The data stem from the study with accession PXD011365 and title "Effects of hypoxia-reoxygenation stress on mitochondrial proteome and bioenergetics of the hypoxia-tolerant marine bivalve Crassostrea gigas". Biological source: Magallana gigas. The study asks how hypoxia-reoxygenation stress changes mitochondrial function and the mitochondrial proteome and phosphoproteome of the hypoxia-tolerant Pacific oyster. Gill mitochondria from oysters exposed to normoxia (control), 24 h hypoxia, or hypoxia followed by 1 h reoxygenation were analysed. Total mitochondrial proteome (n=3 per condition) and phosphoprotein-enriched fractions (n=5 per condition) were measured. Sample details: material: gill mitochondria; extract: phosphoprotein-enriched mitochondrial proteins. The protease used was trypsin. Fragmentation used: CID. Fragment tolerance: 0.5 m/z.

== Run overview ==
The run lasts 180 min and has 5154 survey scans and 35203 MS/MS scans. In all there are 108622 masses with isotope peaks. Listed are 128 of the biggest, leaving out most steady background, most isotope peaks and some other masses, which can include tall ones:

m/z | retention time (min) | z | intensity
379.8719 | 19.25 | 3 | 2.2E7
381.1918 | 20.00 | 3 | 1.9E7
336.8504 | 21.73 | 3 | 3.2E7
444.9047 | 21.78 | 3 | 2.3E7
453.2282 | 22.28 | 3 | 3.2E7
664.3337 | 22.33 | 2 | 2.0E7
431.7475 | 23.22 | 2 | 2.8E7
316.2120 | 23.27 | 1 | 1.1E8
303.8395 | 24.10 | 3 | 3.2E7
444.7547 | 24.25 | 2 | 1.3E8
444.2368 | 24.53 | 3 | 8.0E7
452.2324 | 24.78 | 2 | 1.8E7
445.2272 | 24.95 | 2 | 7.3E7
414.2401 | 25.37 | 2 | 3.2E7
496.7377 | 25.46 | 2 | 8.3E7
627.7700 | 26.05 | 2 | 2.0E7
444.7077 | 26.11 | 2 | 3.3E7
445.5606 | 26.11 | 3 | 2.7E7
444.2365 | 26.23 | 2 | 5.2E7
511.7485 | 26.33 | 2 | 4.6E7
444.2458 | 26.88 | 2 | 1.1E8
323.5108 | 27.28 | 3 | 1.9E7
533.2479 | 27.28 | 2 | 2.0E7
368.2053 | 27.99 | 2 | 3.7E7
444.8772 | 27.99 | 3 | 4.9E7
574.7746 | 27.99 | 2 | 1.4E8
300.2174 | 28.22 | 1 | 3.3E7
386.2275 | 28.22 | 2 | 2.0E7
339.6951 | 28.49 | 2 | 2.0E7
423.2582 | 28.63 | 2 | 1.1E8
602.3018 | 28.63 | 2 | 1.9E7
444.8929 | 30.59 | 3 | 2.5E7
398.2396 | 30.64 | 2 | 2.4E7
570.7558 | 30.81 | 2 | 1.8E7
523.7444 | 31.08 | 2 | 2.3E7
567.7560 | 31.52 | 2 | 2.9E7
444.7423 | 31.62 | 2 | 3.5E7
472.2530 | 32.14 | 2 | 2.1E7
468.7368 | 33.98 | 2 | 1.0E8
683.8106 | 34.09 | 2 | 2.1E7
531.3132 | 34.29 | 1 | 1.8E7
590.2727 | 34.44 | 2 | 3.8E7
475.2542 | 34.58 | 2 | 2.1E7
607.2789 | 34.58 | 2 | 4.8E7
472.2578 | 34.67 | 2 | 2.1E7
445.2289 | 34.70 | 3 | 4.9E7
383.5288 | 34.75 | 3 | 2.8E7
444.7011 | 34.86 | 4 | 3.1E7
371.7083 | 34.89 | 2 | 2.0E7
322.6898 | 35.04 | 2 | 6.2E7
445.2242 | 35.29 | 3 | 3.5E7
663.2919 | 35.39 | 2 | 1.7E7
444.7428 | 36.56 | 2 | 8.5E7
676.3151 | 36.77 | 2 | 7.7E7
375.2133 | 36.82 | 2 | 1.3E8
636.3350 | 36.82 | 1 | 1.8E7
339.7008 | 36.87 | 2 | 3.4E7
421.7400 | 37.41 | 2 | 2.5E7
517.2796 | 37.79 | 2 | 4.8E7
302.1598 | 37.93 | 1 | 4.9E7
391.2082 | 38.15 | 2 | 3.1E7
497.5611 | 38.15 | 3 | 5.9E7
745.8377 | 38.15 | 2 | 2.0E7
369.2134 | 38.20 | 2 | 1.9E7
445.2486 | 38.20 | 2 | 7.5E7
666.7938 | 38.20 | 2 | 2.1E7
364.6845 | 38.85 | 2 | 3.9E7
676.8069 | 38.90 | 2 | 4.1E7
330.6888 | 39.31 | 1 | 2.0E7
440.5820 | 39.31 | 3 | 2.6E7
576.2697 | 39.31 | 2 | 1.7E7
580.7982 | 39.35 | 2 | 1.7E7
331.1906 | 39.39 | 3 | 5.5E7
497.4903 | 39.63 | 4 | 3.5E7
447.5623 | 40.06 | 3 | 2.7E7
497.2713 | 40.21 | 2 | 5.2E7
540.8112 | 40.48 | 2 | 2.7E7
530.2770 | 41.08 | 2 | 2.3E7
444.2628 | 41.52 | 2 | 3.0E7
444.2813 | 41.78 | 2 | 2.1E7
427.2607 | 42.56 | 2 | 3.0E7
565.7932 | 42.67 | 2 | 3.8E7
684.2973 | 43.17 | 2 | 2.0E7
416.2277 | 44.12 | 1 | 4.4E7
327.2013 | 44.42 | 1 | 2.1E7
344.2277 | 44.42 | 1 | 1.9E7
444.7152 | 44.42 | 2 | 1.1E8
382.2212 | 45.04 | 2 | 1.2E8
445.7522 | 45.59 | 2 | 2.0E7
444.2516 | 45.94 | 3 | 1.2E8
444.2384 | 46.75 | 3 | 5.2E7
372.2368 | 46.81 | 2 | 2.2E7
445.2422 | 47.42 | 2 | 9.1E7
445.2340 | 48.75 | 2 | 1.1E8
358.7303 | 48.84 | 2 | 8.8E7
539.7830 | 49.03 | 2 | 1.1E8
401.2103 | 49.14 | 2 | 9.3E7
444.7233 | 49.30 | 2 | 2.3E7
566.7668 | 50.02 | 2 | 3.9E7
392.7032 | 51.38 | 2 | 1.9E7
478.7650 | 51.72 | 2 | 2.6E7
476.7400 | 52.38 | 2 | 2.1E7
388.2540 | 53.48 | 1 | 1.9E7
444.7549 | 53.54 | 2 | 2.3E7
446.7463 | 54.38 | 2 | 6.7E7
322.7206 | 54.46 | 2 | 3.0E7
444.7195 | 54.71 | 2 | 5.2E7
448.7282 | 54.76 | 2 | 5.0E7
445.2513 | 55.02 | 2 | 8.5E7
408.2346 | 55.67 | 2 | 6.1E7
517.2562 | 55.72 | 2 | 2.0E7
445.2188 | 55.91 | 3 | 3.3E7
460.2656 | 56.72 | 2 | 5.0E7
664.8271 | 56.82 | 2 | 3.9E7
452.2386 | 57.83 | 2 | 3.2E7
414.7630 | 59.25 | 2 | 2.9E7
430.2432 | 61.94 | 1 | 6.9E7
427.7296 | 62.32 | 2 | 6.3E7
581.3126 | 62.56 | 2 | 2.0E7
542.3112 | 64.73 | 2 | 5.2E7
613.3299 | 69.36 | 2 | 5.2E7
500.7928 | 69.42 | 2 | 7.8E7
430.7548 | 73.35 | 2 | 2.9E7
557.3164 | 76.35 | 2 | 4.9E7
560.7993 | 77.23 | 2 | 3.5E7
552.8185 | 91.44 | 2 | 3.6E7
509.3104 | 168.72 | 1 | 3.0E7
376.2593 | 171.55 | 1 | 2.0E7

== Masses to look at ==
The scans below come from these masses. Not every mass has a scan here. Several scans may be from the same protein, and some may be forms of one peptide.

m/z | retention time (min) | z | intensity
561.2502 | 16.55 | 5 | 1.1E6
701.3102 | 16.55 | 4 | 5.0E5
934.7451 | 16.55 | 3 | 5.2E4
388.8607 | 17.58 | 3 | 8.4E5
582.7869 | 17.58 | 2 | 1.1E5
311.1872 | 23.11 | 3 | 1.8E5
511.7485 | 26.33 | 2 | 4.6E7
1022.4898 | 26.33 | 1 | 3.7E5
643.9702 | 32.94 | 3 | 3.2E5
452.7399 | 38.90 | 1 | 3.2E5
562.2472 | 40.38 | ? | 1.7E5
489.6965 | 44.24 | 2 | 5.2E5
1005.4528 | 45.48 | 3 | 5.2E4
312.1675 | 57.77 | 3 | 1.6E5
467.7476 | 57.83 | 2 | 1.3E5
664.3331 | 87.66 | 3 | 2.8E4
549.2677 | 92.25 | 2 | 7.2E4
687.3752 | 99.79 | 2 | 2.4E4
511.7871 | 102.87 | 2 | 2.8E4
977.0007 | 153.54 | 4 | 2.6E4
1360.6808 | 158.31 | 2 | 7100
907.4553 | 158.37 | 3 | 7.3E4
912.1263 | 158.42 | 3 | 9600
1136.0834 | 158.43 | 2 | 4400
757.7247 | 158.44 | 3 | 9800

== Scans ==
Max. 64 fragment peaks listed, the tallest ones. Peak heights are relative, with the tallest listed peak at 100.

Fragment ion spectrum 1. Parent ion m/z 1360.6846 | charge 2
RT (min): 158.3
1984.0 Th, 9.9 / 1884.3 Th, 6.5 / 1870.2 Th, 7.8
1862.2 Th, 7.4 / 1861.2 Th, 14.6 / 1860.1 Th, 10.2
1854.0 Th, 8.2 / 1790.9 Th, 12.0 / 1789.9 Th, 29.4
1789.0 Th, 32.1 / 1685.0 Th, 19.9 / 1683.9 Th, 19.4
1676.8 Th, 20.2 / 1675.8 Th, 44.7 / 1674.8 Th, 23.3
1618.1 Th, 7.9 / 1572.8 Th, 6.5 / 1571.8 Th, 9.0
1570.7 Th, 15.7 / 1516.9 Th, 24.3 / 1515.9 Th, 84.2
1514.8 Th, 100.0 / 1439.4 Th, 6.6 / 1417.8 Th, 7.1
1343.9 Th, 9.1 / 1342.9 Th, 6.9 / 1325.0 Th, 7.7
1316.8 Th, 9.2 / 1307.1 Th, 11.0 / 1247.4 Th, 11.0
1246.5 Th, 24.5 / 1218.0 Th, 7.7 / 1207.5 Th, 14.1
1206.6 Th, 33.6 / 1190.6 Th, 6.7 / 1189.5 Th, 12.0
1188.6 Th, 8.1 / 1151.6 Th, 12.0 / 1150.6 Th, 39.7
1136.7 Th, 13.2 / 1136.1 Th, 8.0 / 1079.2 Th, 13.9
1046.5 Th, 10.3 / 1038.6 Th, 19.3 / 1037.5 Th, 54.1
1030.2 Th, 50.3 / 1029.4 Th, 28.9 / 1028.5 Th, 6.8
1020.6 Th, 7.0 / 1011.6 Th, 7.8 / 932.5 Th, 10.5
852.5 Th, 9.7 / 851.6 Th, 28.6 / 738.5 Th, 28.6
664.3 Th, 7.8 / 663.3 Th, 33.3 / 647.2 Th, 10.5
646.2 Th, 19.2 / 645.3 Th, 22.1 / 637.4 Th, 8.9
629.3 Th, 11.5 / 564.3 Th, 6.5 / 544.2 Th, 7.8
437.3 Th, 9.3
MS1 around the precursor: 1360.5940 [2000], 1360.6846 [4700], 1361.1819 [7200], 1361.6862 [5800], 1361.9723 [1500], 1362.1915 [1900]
Fragment annotation:
y3: 437.3
b5: 564.3
y5: 637.4
b6-H2O: 645.3
b6: 663.3
b6 M+1: 664.3
y6: 738.5
y7: 851.6
y7 M+1: 852.5
b9: 932.5
b10-H2O: 1028.5
b10-NH3: 1029.4
y8: 1037.5
y8 M+1: 1038.6
b10: 1046.5
y19++: 1079.2
y20++: 1136.1
y9: 1150.6
y9 M+1: 1151.6
b11-H2O: 1188.6
b11-NH3: 1189.5
b11-NH3 M+1: 1190.6
b11: 1206.6
b11 M+1: 1207.5
y21++: 1218.0
y11-H2O: 1342.9
y12: 1417.8
y13: 1514.8
y13 M+1: 1515.9
b15: 1570.7
b15 M+1: 1571.8
y14: 1674.8
b16: 1683.9
b16 M+1: 1685.0
y15: 1789.0
y15 M+1: 1789.9
y16: 1860.1
First choice: TQGYNVPTANC(+57.02)PGPILWLTSLFDR
ID confidence: very strong
Protein: NAD-dependent epimerase/dehydratase domain-containing protein (A0A8W8IFN0, Magallana gigas)

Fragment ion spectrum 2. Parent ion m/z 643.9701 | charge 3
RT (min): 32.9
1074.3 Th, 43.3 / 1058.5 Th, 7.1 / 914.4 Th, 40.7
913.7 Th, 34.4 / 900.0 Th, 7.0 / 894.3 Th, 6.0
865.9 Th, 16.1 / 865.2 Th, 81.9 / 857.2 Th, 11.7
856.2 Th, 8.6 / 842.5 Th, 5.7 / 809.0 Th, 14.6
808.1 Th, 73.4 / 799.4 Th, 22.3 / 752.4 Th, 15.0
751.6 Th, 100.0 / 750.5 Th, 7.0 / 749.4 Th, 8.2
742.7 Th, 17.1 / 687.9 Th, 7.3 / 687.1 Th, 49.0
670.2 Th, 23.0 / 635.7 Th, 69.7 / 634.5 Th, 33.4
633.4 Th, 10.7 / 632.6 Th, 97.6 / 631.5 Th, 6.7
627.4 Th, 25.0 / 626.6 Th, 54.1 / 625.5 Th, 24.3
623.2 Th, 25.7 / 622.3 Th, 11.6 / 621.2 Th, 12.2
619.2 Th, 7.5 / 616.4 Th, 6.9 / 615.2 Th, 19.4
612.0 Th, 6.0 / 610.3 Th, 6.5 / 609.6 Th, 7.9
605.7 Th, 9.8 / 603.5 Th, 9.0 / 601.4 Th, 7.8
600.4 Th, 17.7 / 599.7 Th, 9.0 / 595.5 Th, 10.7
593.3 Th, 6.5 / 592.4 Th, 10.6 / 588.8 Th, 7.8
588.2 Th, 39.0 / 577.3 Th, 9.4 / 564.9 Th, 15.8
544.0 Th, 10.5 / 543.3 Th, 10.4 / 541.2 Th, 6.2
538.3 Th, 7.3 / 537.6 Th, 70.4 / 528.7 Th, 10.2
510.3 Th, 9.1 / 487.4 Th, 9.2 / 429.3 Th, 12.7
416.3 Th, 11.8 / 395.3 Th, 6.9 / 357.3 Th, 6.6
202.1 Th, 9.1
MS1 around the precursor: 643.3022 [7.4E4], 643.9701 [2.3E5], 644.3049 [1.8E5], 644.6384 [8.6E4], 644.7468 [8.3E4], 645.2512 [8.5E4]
Fragment annotation:
b2: 202.1
b4: 429.3
y4: 487.4
b5-NH3: 541.2
b9++: 544.0
y9++: 564.9
y14+++: 577.3
y5: 615.2
y5 M+1: 616.4
b6-NH3: 670.2
y11++: 687.1
y12++: 751.6
y13++: 808.1
y14-H2O++: 856.2
y14++: 865.2
First choice: NSNLEEDRQNDQQLAR
ID confidence: very strong
Protein: Mitochondria-eating protein C-terminal domain-containing protein (A0A8W8KIX6, Magallana gigas)

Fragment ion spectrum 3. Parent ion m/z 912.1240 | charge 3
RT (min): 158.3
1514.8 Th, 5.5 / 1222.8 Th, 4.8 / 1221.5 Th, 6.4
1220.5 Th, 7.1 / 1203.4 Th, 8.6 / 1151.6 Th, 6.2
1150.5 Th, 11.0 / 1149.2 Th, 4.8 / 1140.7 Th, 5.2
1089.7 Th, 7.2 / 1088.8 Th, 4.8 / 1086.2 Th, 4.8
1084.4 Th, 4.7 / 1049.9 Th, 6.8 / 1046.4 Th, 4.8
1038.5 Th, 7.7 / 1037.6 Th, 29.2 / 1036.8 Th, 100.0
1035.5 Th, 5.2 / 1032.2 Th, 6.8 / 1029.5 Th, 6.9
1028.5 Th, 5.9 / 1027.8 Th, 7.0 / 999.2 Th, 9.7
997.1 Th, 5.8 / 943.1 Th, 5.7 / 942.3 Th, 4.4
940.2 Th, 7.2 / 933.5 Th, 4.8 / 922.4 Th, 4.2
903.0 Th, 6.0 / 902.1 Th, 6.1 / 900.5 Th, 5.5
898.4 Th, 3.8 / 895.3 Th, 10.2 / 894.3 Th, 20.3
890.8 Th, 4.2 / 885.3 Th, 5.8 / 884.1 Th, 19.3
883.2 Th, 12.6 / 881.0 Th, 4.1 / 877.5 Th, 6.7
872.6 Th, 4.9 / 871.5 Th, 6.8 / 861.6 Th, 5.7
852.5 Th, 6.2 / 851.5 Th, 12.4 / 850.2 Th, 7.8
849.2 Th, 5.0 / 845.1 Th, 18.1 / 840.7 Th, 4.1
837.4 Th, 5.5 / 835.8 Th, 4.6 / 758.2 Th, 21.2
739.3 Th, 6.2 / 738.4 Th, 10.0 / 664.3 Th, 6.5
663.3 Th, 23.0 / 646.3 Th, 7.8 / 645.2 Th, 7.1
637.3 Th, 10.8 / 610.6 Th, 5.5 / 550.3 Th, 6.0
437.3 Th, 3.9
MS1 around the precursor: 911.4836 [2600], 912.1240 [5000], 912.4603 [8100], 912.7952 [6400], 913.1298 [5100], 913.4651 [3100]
Relative to scan 1, the neutral mass is about 14.00 Da heavier. The peaks in common include scan 1's b10, y3, y5, y6, y7, y8, y9 and y13. Shifted by that mass, divided by the ion's charge: that scan's b11 to 1220.5, y19++ to 1086.2.
Fragment annotation:
y3: 437.3
y4: 550.3
y5: 637.3
b6-NH3: 646.3
b6: 663.3
b6 M+1: 664.3
y6: 738.4
y6 M+1: 739.3
y13++: 758.2
y14++: 845.1
y7: 851.5
y7 M+1: 852.5
y15++: 902.1
b17-H2O++: 933.5
b18++: 999.2
b10-NH3: 1029.5
y18++: 1036.8
y8: 1037.6
y8 M+1: 1038.5
b10: 1046.4
y19++: 1086.2
y9: 1150.5
y9 M+1: 1151.6
b11: 1220.5
b11 M+1: 1221.5
y13: 1514.8
First choice: TQGYNVPTANC(+71.04)PGPILWLTSLFDR
ID confidence: strong
Protein: NAD-dependent epimerase/dehydratase domain-containing protein (A0A8W8IFN0, Magallana gigas)

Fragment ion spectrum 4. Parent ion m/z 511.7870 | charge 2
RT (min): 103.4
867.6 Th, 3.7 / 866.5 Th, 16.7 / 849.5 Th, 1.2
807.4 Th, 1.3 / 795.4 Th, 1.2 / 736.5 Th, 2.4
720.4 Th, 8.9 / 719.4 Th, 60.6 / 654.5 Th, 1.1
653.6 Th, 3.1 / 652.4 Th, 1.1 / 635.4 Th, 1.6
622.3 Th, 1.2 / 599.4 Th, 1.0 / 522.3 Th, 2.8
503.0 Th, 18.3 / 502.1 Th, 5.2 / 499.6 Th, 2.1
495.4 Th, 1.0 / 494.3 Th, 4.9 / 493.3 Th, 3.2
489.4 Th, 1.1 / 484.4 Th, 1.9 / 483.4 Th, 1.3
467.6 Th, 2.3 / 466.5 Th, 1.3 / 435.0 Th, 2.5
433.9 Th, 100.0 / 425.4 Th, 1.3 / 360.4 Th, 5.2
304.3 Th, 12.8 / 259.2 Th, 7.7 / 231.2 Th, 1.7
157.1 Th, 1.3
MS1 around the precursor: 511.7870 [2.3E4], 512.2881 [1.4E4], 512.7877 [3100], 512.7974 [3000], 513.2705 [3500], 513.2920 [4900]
Fragment annotation:
b3: 304.3
y6++: 360.4
y7++: 433.9
precursor-H2O++: 503.0
y6: 719.4
y6 M+1: 720.4
y7: 866.5
y7 M+1: 867.6
First choice: GVFPLNFTK
ID confidence: strong
Protein: SH3 domain-containing protein (A0A8W8NG42, Magallana gigas)

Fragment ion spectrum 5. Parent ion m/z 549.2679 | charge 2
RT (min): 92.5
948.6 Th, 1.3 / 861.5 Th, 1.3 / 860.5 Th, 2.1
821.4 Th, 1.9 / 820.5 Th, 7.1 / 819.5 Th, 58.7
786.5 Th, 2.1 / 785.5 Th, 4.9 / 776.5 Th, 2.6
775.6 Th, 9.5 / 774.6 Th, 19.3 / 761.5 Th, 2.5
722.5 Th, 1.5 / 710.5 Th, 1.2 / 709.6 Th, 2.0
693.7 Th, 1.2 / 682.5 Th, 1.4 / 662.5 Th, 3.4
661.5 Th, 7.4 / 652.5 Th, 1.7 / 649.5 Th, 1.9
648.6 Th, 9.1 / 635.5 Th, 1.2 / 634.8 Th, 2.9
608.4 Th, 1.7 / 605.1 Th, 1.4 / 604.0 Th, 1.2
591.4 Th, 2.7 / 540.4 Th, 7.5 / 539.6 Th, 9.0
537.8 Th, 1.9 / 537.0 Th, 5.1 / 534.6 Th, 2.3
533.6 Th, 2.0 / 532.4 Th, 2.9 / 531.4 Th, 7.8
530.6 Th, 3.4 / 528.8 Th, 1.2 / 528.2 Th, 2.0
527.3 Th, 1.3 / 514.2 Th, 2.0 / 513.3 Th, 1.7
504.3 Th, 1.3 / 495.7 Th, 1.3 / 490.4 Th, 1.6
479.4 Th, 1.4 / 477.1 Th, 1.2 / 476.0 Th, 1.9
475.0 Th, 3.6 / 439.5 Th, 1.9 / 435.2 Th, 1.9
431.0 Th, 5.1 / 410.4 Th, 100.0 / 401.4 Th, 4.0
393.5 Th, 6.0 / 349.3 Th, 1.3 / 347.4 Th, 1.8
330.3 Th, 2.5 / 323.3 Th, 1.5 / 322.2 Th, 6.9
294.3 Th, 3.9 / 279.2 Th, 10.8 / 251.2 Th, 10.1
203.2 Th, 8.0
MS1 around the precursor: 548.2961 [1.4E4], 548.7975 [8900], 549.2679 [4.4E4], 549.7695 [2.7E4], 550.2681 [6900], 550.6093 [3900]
Fragment annotation:
a2: 251.2
b2: 279.2
y7++: 410.4
y5: 591.4
y7: 819.5
y7 M+1: 820.5
First choice: FMPMTAMIR
ID confidence: very strong
Protein: Poly [ADP-ribose] polymerase 12 (A0A8W8MJR2, Magallana gigas)

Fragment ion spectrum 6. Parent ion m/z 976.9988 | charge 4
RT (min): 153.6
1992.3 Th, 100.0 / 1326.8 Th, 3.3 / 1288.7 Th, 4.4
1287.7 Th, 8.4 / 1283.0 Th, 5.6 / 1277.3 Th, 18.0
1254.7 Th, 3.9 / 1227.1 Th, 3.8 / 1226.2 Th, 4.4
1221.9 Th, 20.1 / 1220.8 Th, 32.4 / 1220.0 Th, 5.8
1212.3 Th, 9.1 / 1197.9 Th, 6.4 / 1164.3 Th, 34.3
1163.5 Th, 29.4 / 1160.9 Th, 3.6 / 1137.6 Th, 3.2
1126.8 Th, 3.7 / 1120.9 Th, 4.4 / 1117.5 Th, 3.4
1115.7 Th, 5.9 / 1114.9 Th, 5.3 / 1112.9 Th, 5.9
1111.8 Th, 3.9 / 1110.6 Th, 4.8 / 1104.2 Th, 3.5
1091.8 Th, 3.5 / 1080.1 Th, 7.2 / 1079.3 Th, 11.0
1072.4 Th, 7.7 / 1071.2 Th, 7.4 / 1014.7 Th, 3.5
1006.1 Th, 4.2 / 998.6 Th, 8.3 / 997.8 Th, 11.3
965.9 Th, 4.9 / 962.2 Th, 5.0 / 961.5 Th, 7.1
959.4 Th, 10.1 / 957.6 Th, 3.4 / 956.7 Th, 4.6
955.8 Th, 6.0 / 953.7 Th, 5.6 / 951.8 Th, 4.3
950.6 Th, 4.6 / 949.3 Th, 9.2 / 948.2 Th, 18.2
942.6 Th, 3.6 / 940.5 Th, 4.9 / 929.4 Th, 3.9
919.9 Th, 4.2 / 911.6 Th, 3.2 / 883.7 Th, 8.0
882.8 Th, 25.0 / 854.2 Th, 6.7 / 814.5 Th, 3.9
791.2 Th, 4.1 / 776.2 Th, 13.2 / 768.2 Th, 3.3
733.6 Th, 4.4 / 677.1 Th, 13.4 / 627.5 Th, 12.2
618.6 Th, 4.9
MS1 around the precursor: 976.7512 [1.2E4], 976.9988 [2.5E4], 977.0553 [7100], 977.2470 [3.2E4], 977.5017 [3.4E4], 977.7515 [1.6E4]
Fragment annotation:
b11++: 627.5
b12++: 677.1
b13++: 733.6
y22+++: 776.2
y17++: 882.8
b8: 940.5
y18++: 948.2
y19++: 997.8
y20++: 1079.3
y22++: 1163.5
b22++: 1197.9
y23++: 1220.8
y24++: 1277.3
y25++: 1326.8
First choice: ELPDEDKIELAVINPAYVMGPVIN(+0.98)GSM(+15.99)STSSEVVKR
ID confidence: weak
Close rivals: ELPDEDKIELAVINPAYVMGPVINGSM(+15.99)STSSEVVKR as its M+1 isotope (very weak); ELPDEDKIELAVIN(+0.98)PAYVMGPVINGSM(+15.99)STSSEVVKR (very weak)
Protein: NAD-dependent epimerase/dehydratase domain-containing protein (A0A8W8IFN0, Magallana gigas), if the peptide is right

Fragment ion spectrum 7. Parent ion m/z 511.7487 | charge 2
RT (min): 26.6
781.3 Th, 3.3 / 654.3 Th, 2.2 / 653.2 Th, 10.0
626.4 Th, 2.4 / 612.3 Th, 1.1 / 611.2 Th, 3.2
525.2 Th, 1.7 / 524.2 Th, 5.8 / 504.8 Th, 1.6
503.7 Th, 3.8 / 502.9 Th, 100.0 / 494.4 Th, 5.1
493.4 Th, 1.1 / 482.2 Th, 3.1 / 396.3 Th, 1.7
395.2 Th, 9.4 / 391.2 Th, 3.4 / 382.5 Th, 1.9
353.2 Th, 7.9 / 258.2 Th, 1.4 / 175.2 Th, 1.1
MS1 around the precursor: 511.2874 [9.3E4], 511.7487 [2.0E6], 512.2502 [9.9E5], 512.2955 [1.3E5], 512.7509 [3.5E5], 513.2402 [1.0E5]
Fragment annotation:
y1: 175.2
b3-NH3: 353.2
y6++: 391.2
y3: 395.2
y3 M+1: 396.3
b4-NH3: 482.2
precursor-H2O++: 502.9
y4: 524.2
y4 M+1: 525.2
b5-NH3: 611.2
b5-NH3 M+1: 612.3
y5: 653.2
y5 M+1: 654.3
y6: 781.3
First choice: QLQEEGYR
ID confidence: very strong
Protein: NAD-dependent epimerase/dehydratase domain-containing protein (A0A8W8IFN0, Magallana gigas)

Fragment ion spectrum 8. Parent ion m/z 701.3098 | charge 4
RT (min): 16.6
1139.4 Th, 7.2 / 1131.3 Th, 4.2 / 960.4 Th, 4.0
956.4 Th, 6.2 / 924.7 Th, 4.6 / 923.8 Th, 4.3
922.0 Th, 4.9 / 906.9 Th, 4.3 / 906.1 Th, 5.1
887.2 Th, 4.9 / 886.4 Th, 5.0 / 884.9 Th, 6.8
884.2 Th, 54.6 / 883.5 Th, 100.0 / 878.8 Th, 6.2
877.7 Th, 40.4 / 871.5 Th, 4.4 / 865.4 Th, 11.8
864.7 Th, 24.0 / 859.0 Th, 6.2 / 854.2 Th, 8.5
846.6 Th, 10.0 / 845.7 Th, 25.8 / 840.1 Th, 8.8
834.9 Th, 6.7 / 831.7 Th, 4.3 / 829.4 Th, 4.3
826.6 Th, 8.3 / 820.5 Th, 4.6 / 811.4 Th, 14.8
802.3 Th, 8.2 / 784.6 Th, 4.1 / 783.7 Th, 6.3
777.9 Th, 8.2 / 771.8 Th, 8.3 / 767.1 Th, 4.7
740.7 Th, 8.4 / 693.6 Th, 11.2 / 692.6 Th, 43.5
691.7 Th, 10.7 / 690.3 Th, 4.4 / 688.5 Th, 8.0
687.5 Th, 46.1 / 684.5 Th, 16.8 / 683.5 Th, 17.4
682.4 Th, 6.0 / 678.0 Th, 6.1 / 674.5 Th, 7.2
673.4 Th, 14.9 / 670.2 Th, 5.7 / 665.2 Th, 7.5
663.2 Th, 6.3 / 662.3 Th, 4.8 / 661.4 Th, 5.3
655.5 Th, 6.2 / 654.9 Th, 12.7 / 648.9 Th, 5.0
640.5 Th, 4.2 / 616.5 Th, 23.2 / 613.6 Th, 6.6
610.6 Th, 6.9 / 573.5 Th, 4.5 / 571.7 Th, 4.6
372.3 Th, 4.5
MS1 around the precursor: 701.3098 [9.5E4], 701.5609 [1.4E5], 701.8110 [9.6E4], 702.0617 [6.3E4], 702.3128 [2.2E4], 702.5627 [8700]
Fragment annotation:
y3: 372.3
y5 or y17+++: 616.5
y18+++: 654.9
y6: 673.4
y6 M+1: 674.5
y7: 802.3
b24+++: 811.4
y22+++: 826.6
y23+++: 845.7
y24+++: 864.7
y25-H2O+++: 877.7
y25+++: 883.5
b18++: 922.0
b10: 956.4
y9: 960.4
First choice: GPGGGEQEEDGEKKEEGEGTEGEDKPK
ID confidence: very strong
Protein: NAD-dependent epimerase/dehydratase domain-containing protein (A0A8W8IFN0, Magallana gigas)

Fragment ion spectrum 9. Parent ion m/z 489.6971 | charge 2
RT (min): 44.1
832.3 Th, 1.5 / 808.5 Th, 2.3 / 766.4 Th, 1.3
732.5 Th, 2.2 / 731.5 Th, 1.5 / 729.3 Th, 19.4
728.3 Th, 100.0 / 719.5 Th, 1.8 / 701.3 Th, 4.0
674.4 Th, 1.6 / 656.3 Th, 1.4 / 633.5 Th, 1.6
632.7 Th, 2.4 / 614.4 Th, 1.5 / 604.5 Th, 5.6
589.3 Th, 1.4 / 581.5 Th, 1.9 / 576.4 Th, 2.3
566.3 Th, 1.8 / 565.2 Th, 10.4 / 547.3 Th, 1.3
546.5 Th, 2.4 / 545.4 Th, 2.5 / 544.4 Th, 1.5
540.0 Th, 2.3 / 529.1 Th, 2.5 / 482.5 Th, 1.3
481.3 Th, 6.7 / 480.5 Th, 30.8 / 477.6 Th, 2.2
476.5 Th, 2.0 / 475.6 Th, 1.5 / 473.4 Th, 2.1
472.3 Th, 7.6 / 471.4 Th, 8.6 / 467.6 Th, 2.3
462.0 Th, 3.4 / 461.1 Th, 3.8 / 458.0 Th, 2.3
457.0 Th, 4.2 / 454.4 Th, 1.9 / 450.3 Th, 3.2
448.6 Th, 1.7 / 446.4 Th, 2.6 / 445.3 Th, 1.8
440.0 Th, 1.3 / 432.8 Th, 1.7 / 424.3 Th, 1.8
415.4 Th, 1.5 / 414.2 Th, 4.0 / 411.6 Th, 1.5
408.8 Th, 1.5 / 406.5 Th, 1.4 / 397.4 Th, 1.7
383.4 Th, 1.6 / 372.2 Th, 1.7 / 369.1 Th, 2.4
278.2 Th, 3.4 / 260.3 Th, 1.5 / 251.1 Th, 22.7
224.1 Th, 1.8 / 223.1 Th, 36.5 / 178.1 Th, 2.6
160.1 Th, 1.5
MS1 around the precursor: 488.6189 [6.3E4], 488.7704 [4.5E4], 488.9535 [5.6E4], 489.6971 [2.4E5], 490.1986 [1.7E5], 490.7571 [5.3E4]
Fragment annotation:
a2: 223.1
b2: 251.1
y2: 278.2
b3: 414.2
b3 M+1: 415.4
y7++: 446.4
y4: 450.3
precursor-H2O++: 480.5
y5: 565.2
y5 M+1: 566.3
b6: 701.3
y6: 728.3
y6 M+1: 729.3
First choice: SYYDGDMK
ID confidence: very strong
Protein: Uncharacterized protein (CGI_10017533, K1R6I6, Magallana gigas)

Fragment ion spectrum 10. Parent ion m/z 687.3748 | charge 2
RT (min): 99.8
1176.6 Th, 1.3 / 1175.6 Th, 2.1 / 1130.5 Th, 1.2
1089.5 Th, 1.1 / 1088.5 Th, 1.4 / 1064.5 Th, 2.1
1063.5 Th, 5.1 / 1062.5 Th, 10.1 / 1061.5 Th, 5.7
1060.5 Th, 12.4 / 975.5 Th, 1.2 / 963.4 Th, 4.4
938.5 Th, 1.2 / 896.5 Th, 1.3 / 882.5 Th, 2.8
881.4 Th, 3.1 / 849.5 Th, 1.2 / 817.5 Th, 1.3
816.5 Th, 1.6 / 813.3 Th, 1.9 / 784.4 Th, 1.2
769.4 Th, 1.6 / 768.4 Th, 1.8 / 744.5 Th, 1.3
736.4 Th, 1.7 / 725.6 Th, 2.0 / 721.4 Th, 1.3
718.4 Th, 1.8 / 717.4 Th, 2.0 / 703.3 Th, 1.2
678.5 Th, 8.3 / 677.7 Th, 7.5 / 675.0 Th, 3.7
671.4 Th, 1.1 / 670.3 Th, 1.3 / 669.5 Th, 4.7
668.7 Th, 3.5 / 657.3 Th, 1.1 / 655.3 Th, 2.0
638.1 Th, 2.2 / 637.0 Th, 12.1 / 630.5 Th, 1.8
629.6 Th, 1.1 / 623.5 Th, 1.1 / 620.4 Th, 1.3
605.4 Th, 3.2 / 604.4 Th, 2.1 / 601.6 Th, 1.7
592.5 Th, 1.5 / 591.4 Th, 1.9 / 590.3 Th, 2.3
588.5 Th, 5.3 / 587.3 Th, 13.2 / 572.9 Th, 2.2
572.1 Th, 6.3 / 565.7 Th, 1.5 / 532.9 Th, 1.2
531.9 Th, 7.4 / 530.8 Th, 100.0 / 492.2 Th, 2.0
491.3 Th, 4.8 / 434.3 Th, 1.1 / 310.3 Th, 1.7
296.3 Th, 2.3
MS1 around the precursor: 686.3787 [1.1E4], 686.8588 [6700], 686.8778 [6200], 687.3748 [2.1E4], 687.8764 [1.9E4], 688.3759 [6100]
Fragment annotation: nothing assigned
First choice: none found

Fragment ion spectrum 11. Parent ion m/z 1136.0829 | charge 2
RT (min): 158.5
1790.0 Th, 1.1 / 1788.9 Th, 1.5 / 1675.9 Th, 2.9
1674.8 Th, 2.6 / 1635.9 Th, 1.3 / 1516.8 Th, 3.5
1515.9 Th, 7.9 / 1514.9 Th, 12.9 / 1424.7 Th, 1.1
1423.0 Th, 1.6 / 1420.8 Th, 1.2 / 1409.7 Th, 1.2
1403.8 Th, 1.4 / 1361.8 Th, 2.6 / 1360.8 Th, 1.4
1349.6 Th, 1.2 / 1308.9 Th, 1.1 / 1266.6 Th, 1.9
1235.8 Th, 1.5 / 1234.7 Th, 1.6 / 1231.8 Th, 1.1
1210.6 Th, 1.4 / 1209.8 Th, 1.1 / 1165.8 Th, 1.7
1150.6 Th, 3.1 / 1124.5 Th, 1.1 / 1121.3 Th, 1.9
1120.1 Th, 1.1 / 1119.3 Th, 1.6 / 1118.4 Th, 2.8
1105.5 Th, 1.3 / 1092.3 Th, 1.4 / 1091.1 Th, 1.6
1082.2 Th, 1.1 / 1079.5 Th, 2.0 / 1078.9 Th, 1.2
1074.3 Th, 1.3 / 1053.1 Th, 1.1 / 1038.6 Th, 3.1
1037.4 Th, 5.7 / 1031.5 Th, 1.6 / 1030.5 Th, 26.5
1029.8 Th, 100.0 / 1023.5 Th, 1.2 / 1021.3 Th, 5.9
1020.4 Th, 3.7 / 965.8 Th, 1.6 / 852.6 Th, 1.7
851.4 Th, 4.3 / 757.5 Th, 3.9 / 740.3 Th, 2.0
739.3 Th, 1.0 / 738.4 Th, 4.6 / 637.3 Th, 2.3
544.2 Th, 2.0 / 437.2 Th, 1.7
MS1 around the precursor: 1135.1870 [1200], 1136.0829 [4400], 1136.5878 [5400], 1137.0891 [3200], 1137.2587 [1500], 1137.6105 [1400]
Against scan 1, this peptide measures about 449.20 Da lighter. The peaks in common include that scan's y5, y6, y7, y8, y9, y13 and y14. Shifted by that mass: scan 1's b11 to 757.5 (b7 here).
Fragment annotation:
y5: 637.3
y6: 738.4
b7: 757.5
y7: 851.4
y7 M+1: 852.6
y18++: 1029.8
y8: 1037.4
y9: 1150.6
y13: 1514.9
y14: 1674.8
y14 M+1: 1675.9
First choice: NVPTANC(+57.02)PGPILWLTSLFDR
ID confidence: very strong
Protein: NAD-dependent epimerase/dehydratase domain-containing protein (A0A8W8IFN0, Magallana gigas)

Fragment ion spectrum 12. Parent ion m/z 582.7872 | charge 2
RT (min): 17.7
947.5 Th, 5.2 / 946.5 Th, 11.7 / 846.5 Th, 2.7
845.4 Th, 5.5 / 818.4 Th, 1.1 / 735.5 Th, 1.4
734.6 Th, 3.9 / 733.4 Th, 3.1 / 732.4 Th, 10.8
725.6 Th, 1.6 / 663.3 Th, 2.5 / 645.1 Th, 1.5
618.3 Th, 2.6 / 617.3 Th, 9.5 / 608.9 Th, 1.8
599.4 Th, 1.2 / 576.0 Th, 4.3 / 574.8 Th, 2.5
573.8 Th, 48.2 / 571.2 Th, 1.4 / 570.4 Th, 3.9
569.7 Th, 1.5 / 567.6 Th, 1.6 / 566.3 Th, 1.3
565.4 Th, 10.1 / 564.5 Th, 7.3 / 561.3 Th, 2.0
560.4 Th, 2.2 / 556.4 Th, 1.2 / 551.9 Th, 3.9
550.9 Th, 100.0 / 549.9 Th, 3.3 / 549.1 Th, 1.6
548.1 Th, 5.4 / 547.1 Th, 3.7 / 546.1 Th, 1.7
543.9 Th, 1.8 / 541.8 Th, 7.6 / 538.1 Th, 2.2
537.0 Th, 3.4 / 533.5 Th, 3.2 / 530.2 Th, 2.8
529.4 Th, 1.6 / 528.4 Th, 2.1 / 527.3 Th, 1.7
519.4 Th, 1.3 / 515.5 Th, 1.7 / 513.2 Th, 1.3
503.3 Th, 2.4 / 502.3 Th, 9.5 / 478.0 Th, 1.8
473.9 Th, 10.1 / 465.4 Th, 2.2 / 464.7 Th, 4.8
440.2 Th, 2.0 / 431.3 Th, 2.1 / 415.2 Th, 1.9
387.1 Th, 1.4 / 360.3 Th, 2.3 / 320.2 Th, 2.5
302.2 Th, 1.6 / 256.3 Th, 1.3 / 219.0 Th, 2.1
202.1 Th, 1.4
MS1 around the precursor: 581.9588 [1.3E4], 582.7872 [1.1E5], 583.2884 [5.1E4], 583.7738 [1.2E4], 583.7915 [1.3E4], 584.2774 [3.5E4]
Fragment annotation:
b2: 219.0
b3: 320.2
y3: 360.3
y4: 431.3
y9++: 473.9
y5: 502.3
y5 M+1: 503.3
b5-H2O: 530.2
precursor-H2O++: 573.8
y6: 617.3
y6 M+1: 618.3
b6: 663.3
y7: 732.4
y7 M+1: 733.4
y8: 845.4
y8 M+1: 846.5
y9: 946.5
y9 M+1: 947.5
First choice: AM(+15.99)TLDDAAGKR
ID confidence: very strong
Protein: NAD-dependent epimerase/dehydratase domain-containing protein (A0A8W8IFN0, Magallana gigas)

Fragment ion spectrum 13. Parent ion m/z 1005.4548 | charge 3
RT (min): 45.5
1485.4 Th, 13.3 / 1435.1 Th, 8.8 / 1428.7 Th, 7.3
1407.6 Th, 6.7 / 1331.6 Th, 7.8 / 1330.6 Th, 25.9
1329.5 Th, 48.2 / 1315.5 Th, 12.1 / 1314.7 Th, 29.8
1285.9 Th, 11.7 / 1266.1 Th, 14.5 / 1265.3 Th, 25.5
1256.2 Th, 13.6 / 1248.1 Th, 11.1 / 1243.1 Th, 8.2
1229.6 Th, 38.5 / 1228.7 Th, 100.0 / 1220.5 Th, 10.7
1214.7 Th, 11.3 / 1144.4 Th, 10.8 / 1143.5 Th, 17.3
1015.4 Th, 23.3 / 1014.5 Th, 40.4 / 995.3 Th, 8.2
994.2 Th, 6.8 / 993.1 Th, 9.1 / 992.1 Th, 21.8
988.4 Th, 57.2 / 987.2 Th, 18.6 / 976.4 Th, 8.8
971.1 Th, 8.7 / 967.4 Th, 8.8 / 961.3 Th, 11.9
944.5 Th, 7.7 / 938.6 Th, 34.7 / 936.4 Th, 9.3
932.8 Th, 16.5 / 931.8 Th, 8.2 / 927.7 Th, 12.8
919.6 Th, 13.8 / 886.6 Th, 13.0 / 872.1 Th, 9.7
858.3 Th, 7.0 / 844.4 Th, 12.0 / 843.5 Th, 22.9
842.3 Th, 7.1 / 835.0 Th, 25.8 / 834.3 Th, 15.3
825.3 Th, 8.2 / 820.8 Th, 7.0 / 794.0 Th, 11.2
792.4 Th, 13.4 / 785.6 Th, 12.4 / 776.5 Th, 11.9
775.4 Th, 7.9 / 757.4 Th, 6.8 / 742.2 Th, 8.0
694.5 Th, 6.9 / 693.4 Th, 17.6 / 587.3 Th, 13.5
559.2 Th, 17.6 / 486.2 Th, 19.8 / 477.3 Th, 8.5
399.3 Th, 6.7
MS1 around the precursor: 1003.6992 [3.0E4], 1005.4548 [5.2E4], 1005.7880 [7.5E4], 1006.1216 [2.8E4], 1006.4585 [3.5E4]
Fragment annotation:
y4: 486.2
b6: 559.2
y5: 587.3
b15++: 794.0
b16-H2O++: 834.3
b16++: 843.5
b17++: 872.1
y25+++: 919.6
b18++: 936.4
y26+++: 938.6
y17++: 944.5
b19-H2O++: 992.1
y18++: 995.3
y9: 1014.5
y9 M+1: 1015.4
y10: 1143.5
y10 M+1: 1144.4
b23++: 1214.7
y22++: 1228.7
b24++: 1265.3
y24++: 1314.7
y12: 1329.5
y12 M+1: 1330.6
y26++: 1407.6
y13: 1428.7
First choice: NSGQGDPNQQTDKDTVGEEPSNETPIEK
ID confidence: very strong
Protein: Mitochondria-eating protein C-terminal domain-containing protein (A0A8W8KIX6, Magallana gigas)

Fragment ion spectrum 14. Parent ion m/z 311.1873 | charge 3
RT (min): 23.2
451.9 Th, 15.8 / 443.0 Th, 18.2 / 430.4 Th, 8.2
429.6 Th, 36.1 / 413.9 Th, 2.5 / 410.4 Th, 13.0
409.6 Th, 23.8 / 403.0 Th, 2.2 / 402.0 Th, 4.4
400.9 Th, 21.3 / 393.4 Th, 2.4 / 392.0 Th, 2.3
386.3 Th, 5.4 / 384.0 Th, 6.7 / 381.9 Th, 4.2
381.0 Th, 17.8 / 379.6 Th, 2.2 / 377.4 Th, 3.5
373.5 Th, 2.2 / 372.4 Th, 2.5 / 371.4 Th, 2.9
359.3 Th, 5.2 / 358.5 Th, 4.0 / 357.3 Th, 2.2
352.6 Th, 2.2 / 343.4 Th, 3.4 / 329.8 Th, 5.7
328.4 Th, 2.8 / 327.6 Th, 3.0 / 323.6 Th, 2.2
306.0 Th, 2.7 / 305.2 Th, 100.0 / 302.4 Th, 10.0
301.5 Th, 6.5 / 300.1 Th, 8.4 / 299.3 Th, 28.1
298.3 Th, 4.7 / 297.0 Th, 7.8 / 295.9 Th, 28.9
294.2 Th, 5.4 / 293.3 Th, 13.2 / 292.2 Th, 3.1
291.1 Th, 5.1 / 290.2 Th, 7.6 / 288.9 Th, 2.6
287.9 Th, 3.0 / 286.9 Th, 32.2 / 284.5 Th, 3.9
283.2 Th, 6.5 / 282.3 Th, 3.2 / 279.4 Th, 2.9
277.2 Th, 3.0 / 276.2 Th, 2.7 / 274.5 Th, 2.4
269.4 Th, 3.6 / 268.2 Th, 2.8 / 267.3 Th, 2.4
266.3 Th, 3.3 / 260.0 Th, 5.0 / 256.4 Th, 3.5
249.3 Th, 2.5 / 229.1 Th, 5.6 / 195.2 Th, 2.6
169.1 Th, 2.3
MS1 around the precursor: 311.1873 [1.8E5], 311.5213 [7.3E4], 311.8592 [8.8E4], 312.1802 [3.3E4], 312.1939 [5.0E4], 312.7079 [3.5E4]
Fragment annotation: nothing assigned
First choice: no peptide assigned

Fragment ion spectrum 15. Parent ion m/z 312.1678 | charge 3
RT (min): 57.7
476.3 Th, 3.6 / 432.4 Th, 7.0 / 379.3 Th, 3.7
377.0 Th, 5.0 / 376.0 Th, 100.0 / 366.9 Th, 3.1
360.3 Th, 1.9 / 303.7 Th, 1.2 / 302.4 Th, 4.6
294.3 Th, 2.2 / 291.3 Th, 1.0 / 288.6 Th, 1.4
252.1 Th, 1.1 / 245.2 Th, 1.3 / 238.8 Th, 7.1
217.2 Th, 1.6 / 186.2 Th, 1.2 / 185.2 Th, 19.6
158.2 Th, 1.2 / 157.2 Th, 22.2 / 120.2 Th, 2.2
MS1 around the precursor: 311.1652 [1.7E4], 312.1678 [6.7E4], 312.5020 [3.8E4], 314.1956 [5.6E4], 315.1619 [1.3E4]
Fragment annotation:
imm. F: 120.2
a2 or y1-H2O: 157.2
b2: 185.2
y5++: 302.4
y6++: 376.0
y7++: 432.4
First choice: ALFSFHGR
ID confidence: strong
Protein: Mitochondria-eating protein C-terminal domain-containing protein (A0A8W8KIX6, Magallana gigas)

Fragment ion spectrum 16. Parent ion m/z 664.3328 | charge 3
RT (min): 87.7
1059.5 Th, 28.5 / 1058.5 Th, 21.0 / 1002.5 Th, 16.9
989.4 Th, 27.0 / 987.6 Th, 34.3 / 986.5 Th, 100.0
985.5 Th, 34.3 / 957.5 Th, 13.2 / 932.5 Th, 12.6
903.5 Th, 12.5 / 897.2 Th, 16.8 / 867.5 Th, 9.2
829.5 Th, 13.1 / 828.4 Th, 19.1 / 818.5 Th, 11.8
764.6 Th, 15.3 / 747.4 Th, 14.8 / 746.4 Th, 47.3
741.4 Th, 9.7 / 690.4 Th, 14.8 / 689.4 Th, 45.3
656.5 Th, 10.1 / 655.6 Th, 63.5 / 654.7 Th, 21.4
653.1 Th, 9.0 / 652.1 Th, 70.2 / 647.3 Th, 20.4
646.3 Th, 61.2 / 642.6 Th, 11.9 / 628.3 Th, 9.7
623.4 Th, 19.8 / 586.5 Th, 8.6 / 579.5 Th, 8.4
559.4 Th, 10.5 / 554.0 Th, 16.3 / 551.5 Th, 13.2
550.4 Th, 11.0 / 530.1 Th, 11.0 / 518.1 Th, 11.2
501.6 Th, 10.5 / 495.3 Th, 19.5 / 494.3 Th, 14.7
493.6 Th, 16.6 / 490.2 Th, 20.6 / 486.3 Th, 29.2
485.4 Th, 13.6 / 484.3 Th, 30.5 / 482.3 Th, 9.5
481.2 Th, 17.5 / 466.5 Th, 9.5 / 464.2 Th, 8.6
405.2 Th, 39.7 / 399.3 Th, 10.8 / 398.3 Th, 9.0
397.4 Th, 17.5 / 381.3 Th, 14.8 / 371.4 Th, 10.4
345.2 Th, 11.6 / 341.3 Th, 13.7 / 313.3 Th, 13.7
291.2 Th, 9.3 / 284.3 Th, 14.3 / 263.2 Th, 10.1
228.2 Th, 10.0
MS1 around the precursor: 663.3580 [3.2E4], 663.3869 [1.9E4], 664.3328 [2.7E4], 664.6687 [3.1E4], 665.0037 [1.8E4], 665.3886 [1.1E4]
Fragment annotation:
a3: 284.3
y7++: 345.2
y4: 464.2
y10++: 495.3
a6: 559.4
b12++: 623.4
b13++: 652.1
y7: 689.4
y7 M+1: 690.4
y8: 746.4
y8 M+1: 747.4
b16++: 764.6
y18++: 897.2
b9: 903.5
y9: 932.5
y10: 989.4
b10: 1002.5
b11: 1059.5
First choice: VVLTSSC(+71.04)AAVGWGPGADTTK
ID confidence: very weak
Protein: NAD-dependent epimerase/dehydratase domain-containing protein (A0A8W8IFN0, Magallana gigas), if the peptide is right

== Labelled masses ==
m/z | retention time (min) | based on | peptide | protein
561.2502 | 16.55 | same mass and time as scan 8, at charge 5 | GPGGGEQEEDGEKKEEGEGTEGEDKPK | NAD-dependent epimerase/dehydratase domain-containing protein (A0A8W8IFN0)
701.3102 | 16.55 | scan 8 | GPGGGEQEEDGEKKEEGEGTEGEDKPK | NAD-dependent epimerase/dehydratase domain-containing protein (A0A8W8IFN0)
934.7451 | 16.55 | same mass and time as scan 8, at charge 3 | GPGGGEQEEDGEKKEEGEGTEGEDKPK | NAD-dependent epimerase/dehydratase domain-containing protein (A0A8W8IFN0)
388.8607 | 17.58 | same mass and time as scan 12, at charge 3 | AM(+15.99)TLDDAAGKR | NAD-dependent epimerase/dehydratase domain-containing protein (A0A8W8IFN0)
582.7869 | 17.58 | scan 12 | AM(+15.99)TLDDAAGKR | NAD-dependent epimerase/dehydratase domain-containing protein (A0A8W8IFN0)
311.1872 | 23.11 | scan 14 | unknown | -
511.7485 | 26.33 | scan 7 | QLQEEGYR | NAD-dependent epimerase/dehydratase domain-containing protein (A0A8W8IFN0)
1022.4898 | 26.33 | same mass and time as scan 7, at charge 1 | QLQEEGYR | NAD-dependent epimerase/dehydratase domain-containing protein (A0A8W8IFN0)
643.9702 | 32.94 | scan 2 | NSNLEEDRQNDQQLAR | Mitochondria-eating protein C-terminal domain-containing protein (A0A8W8KIX6)
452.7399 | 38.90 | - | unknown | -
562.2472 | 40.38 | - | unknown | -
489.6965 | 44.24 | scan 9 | SYYDGDMK | Uncharacterized protein (K1R6I6)
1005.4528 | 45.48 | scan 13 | NSGQGDPNQQTDKDTVGEEPSNETPIEK | Mitochondria-eating protein C-terminal domain-containing protein (A0A8W8KIX6)
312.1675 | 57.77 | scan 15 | ALFSFHGR | Mitochondria-eating protein C-terminal domain-containing protein (A0A8W8KIX6)
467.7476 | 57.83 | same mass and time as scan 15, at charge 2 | ALFSFHGR | Mitochondria-eating protein C-terminal domain-containing protein (A0A8W8KIX6)
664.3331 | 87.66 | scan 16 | VVLTSSC(+71.04)AAVGWGPGADTTK (only a guess) | NAD-dependent epimerase/dehydratase domain-containing protein (A0A8W8IFN0), if the peptide is right
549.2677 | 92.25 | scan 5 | FMPMTAMIR | Poly [ADP-ribose] polymerase 12 (A0A8W8MJR2)
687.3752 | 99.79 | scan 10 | unknown | -
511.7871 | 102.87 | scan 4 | GVFPLNFTK | SH3 domain-containing protein (A0A8W8NG42)
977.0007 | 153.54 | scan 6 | ELPDEDKIELAVINPAYVMGPVIN(+0.98)GSM(+15.99)STSSEVVKR (only a guess) | NAD-dependent epimerase/dehydratase domain-containing protein (A0A8W8IFN0), if the peptide is right
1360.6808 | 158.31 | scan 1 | TQGYNVPTANC(+57.02)PGPILWLTSLFDR | NAD-dependent epimerase/dehydratase domain-containing protein (A0A8W8IFN0)
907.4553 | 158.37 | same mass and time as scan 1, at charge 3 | TQGYNVPTANC(+57.02)PGPILWLTSLFDR | NAD-dependent epimerase/dehydratase domain-containing protein (A0A8W8IFN0)
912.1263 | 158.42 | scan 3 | TQGYNVPTANC(+71.04)PGPILWLTSLFDR | NAD-dependent epimerase/dehydratase domain-containing protein (A0A8W8IFN0)
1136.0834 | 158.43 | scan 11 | NVPTANC(+57.02)PGPILWLTSLFDR | NAD-dependent epimerase/dehydratase domain-containing protein (A0A8W8IFN0)
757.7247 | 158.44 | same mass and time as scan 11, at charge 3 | NVPTANC(+57.02)PGPILWLTSLFDR | NAD-dependent epimerase/dehydratase domain-containing protein (A0A8W8IFN0)

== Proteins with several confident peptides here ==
- Scans 1, 3, 7, 8, 11 and 12: 5 peptides of NAD-dependent epimerase/dehydratase domain-containing protein (A0A8W8IFN0, Magallana gigas). These scans cover residues 130-137, 346-356, 379-402 and 458-484 of its 550 residues. Scans 6 and 16 may belong here too.
- Scans 2, 13 and 15: 3 peptides of Mitochondria-eating protein C-terminal domain-containing protein (A0A8W8KIX6, Magallana gigas). These scans cover residues 40-55, 943-970 and 1095-1102 of its 1138 residues.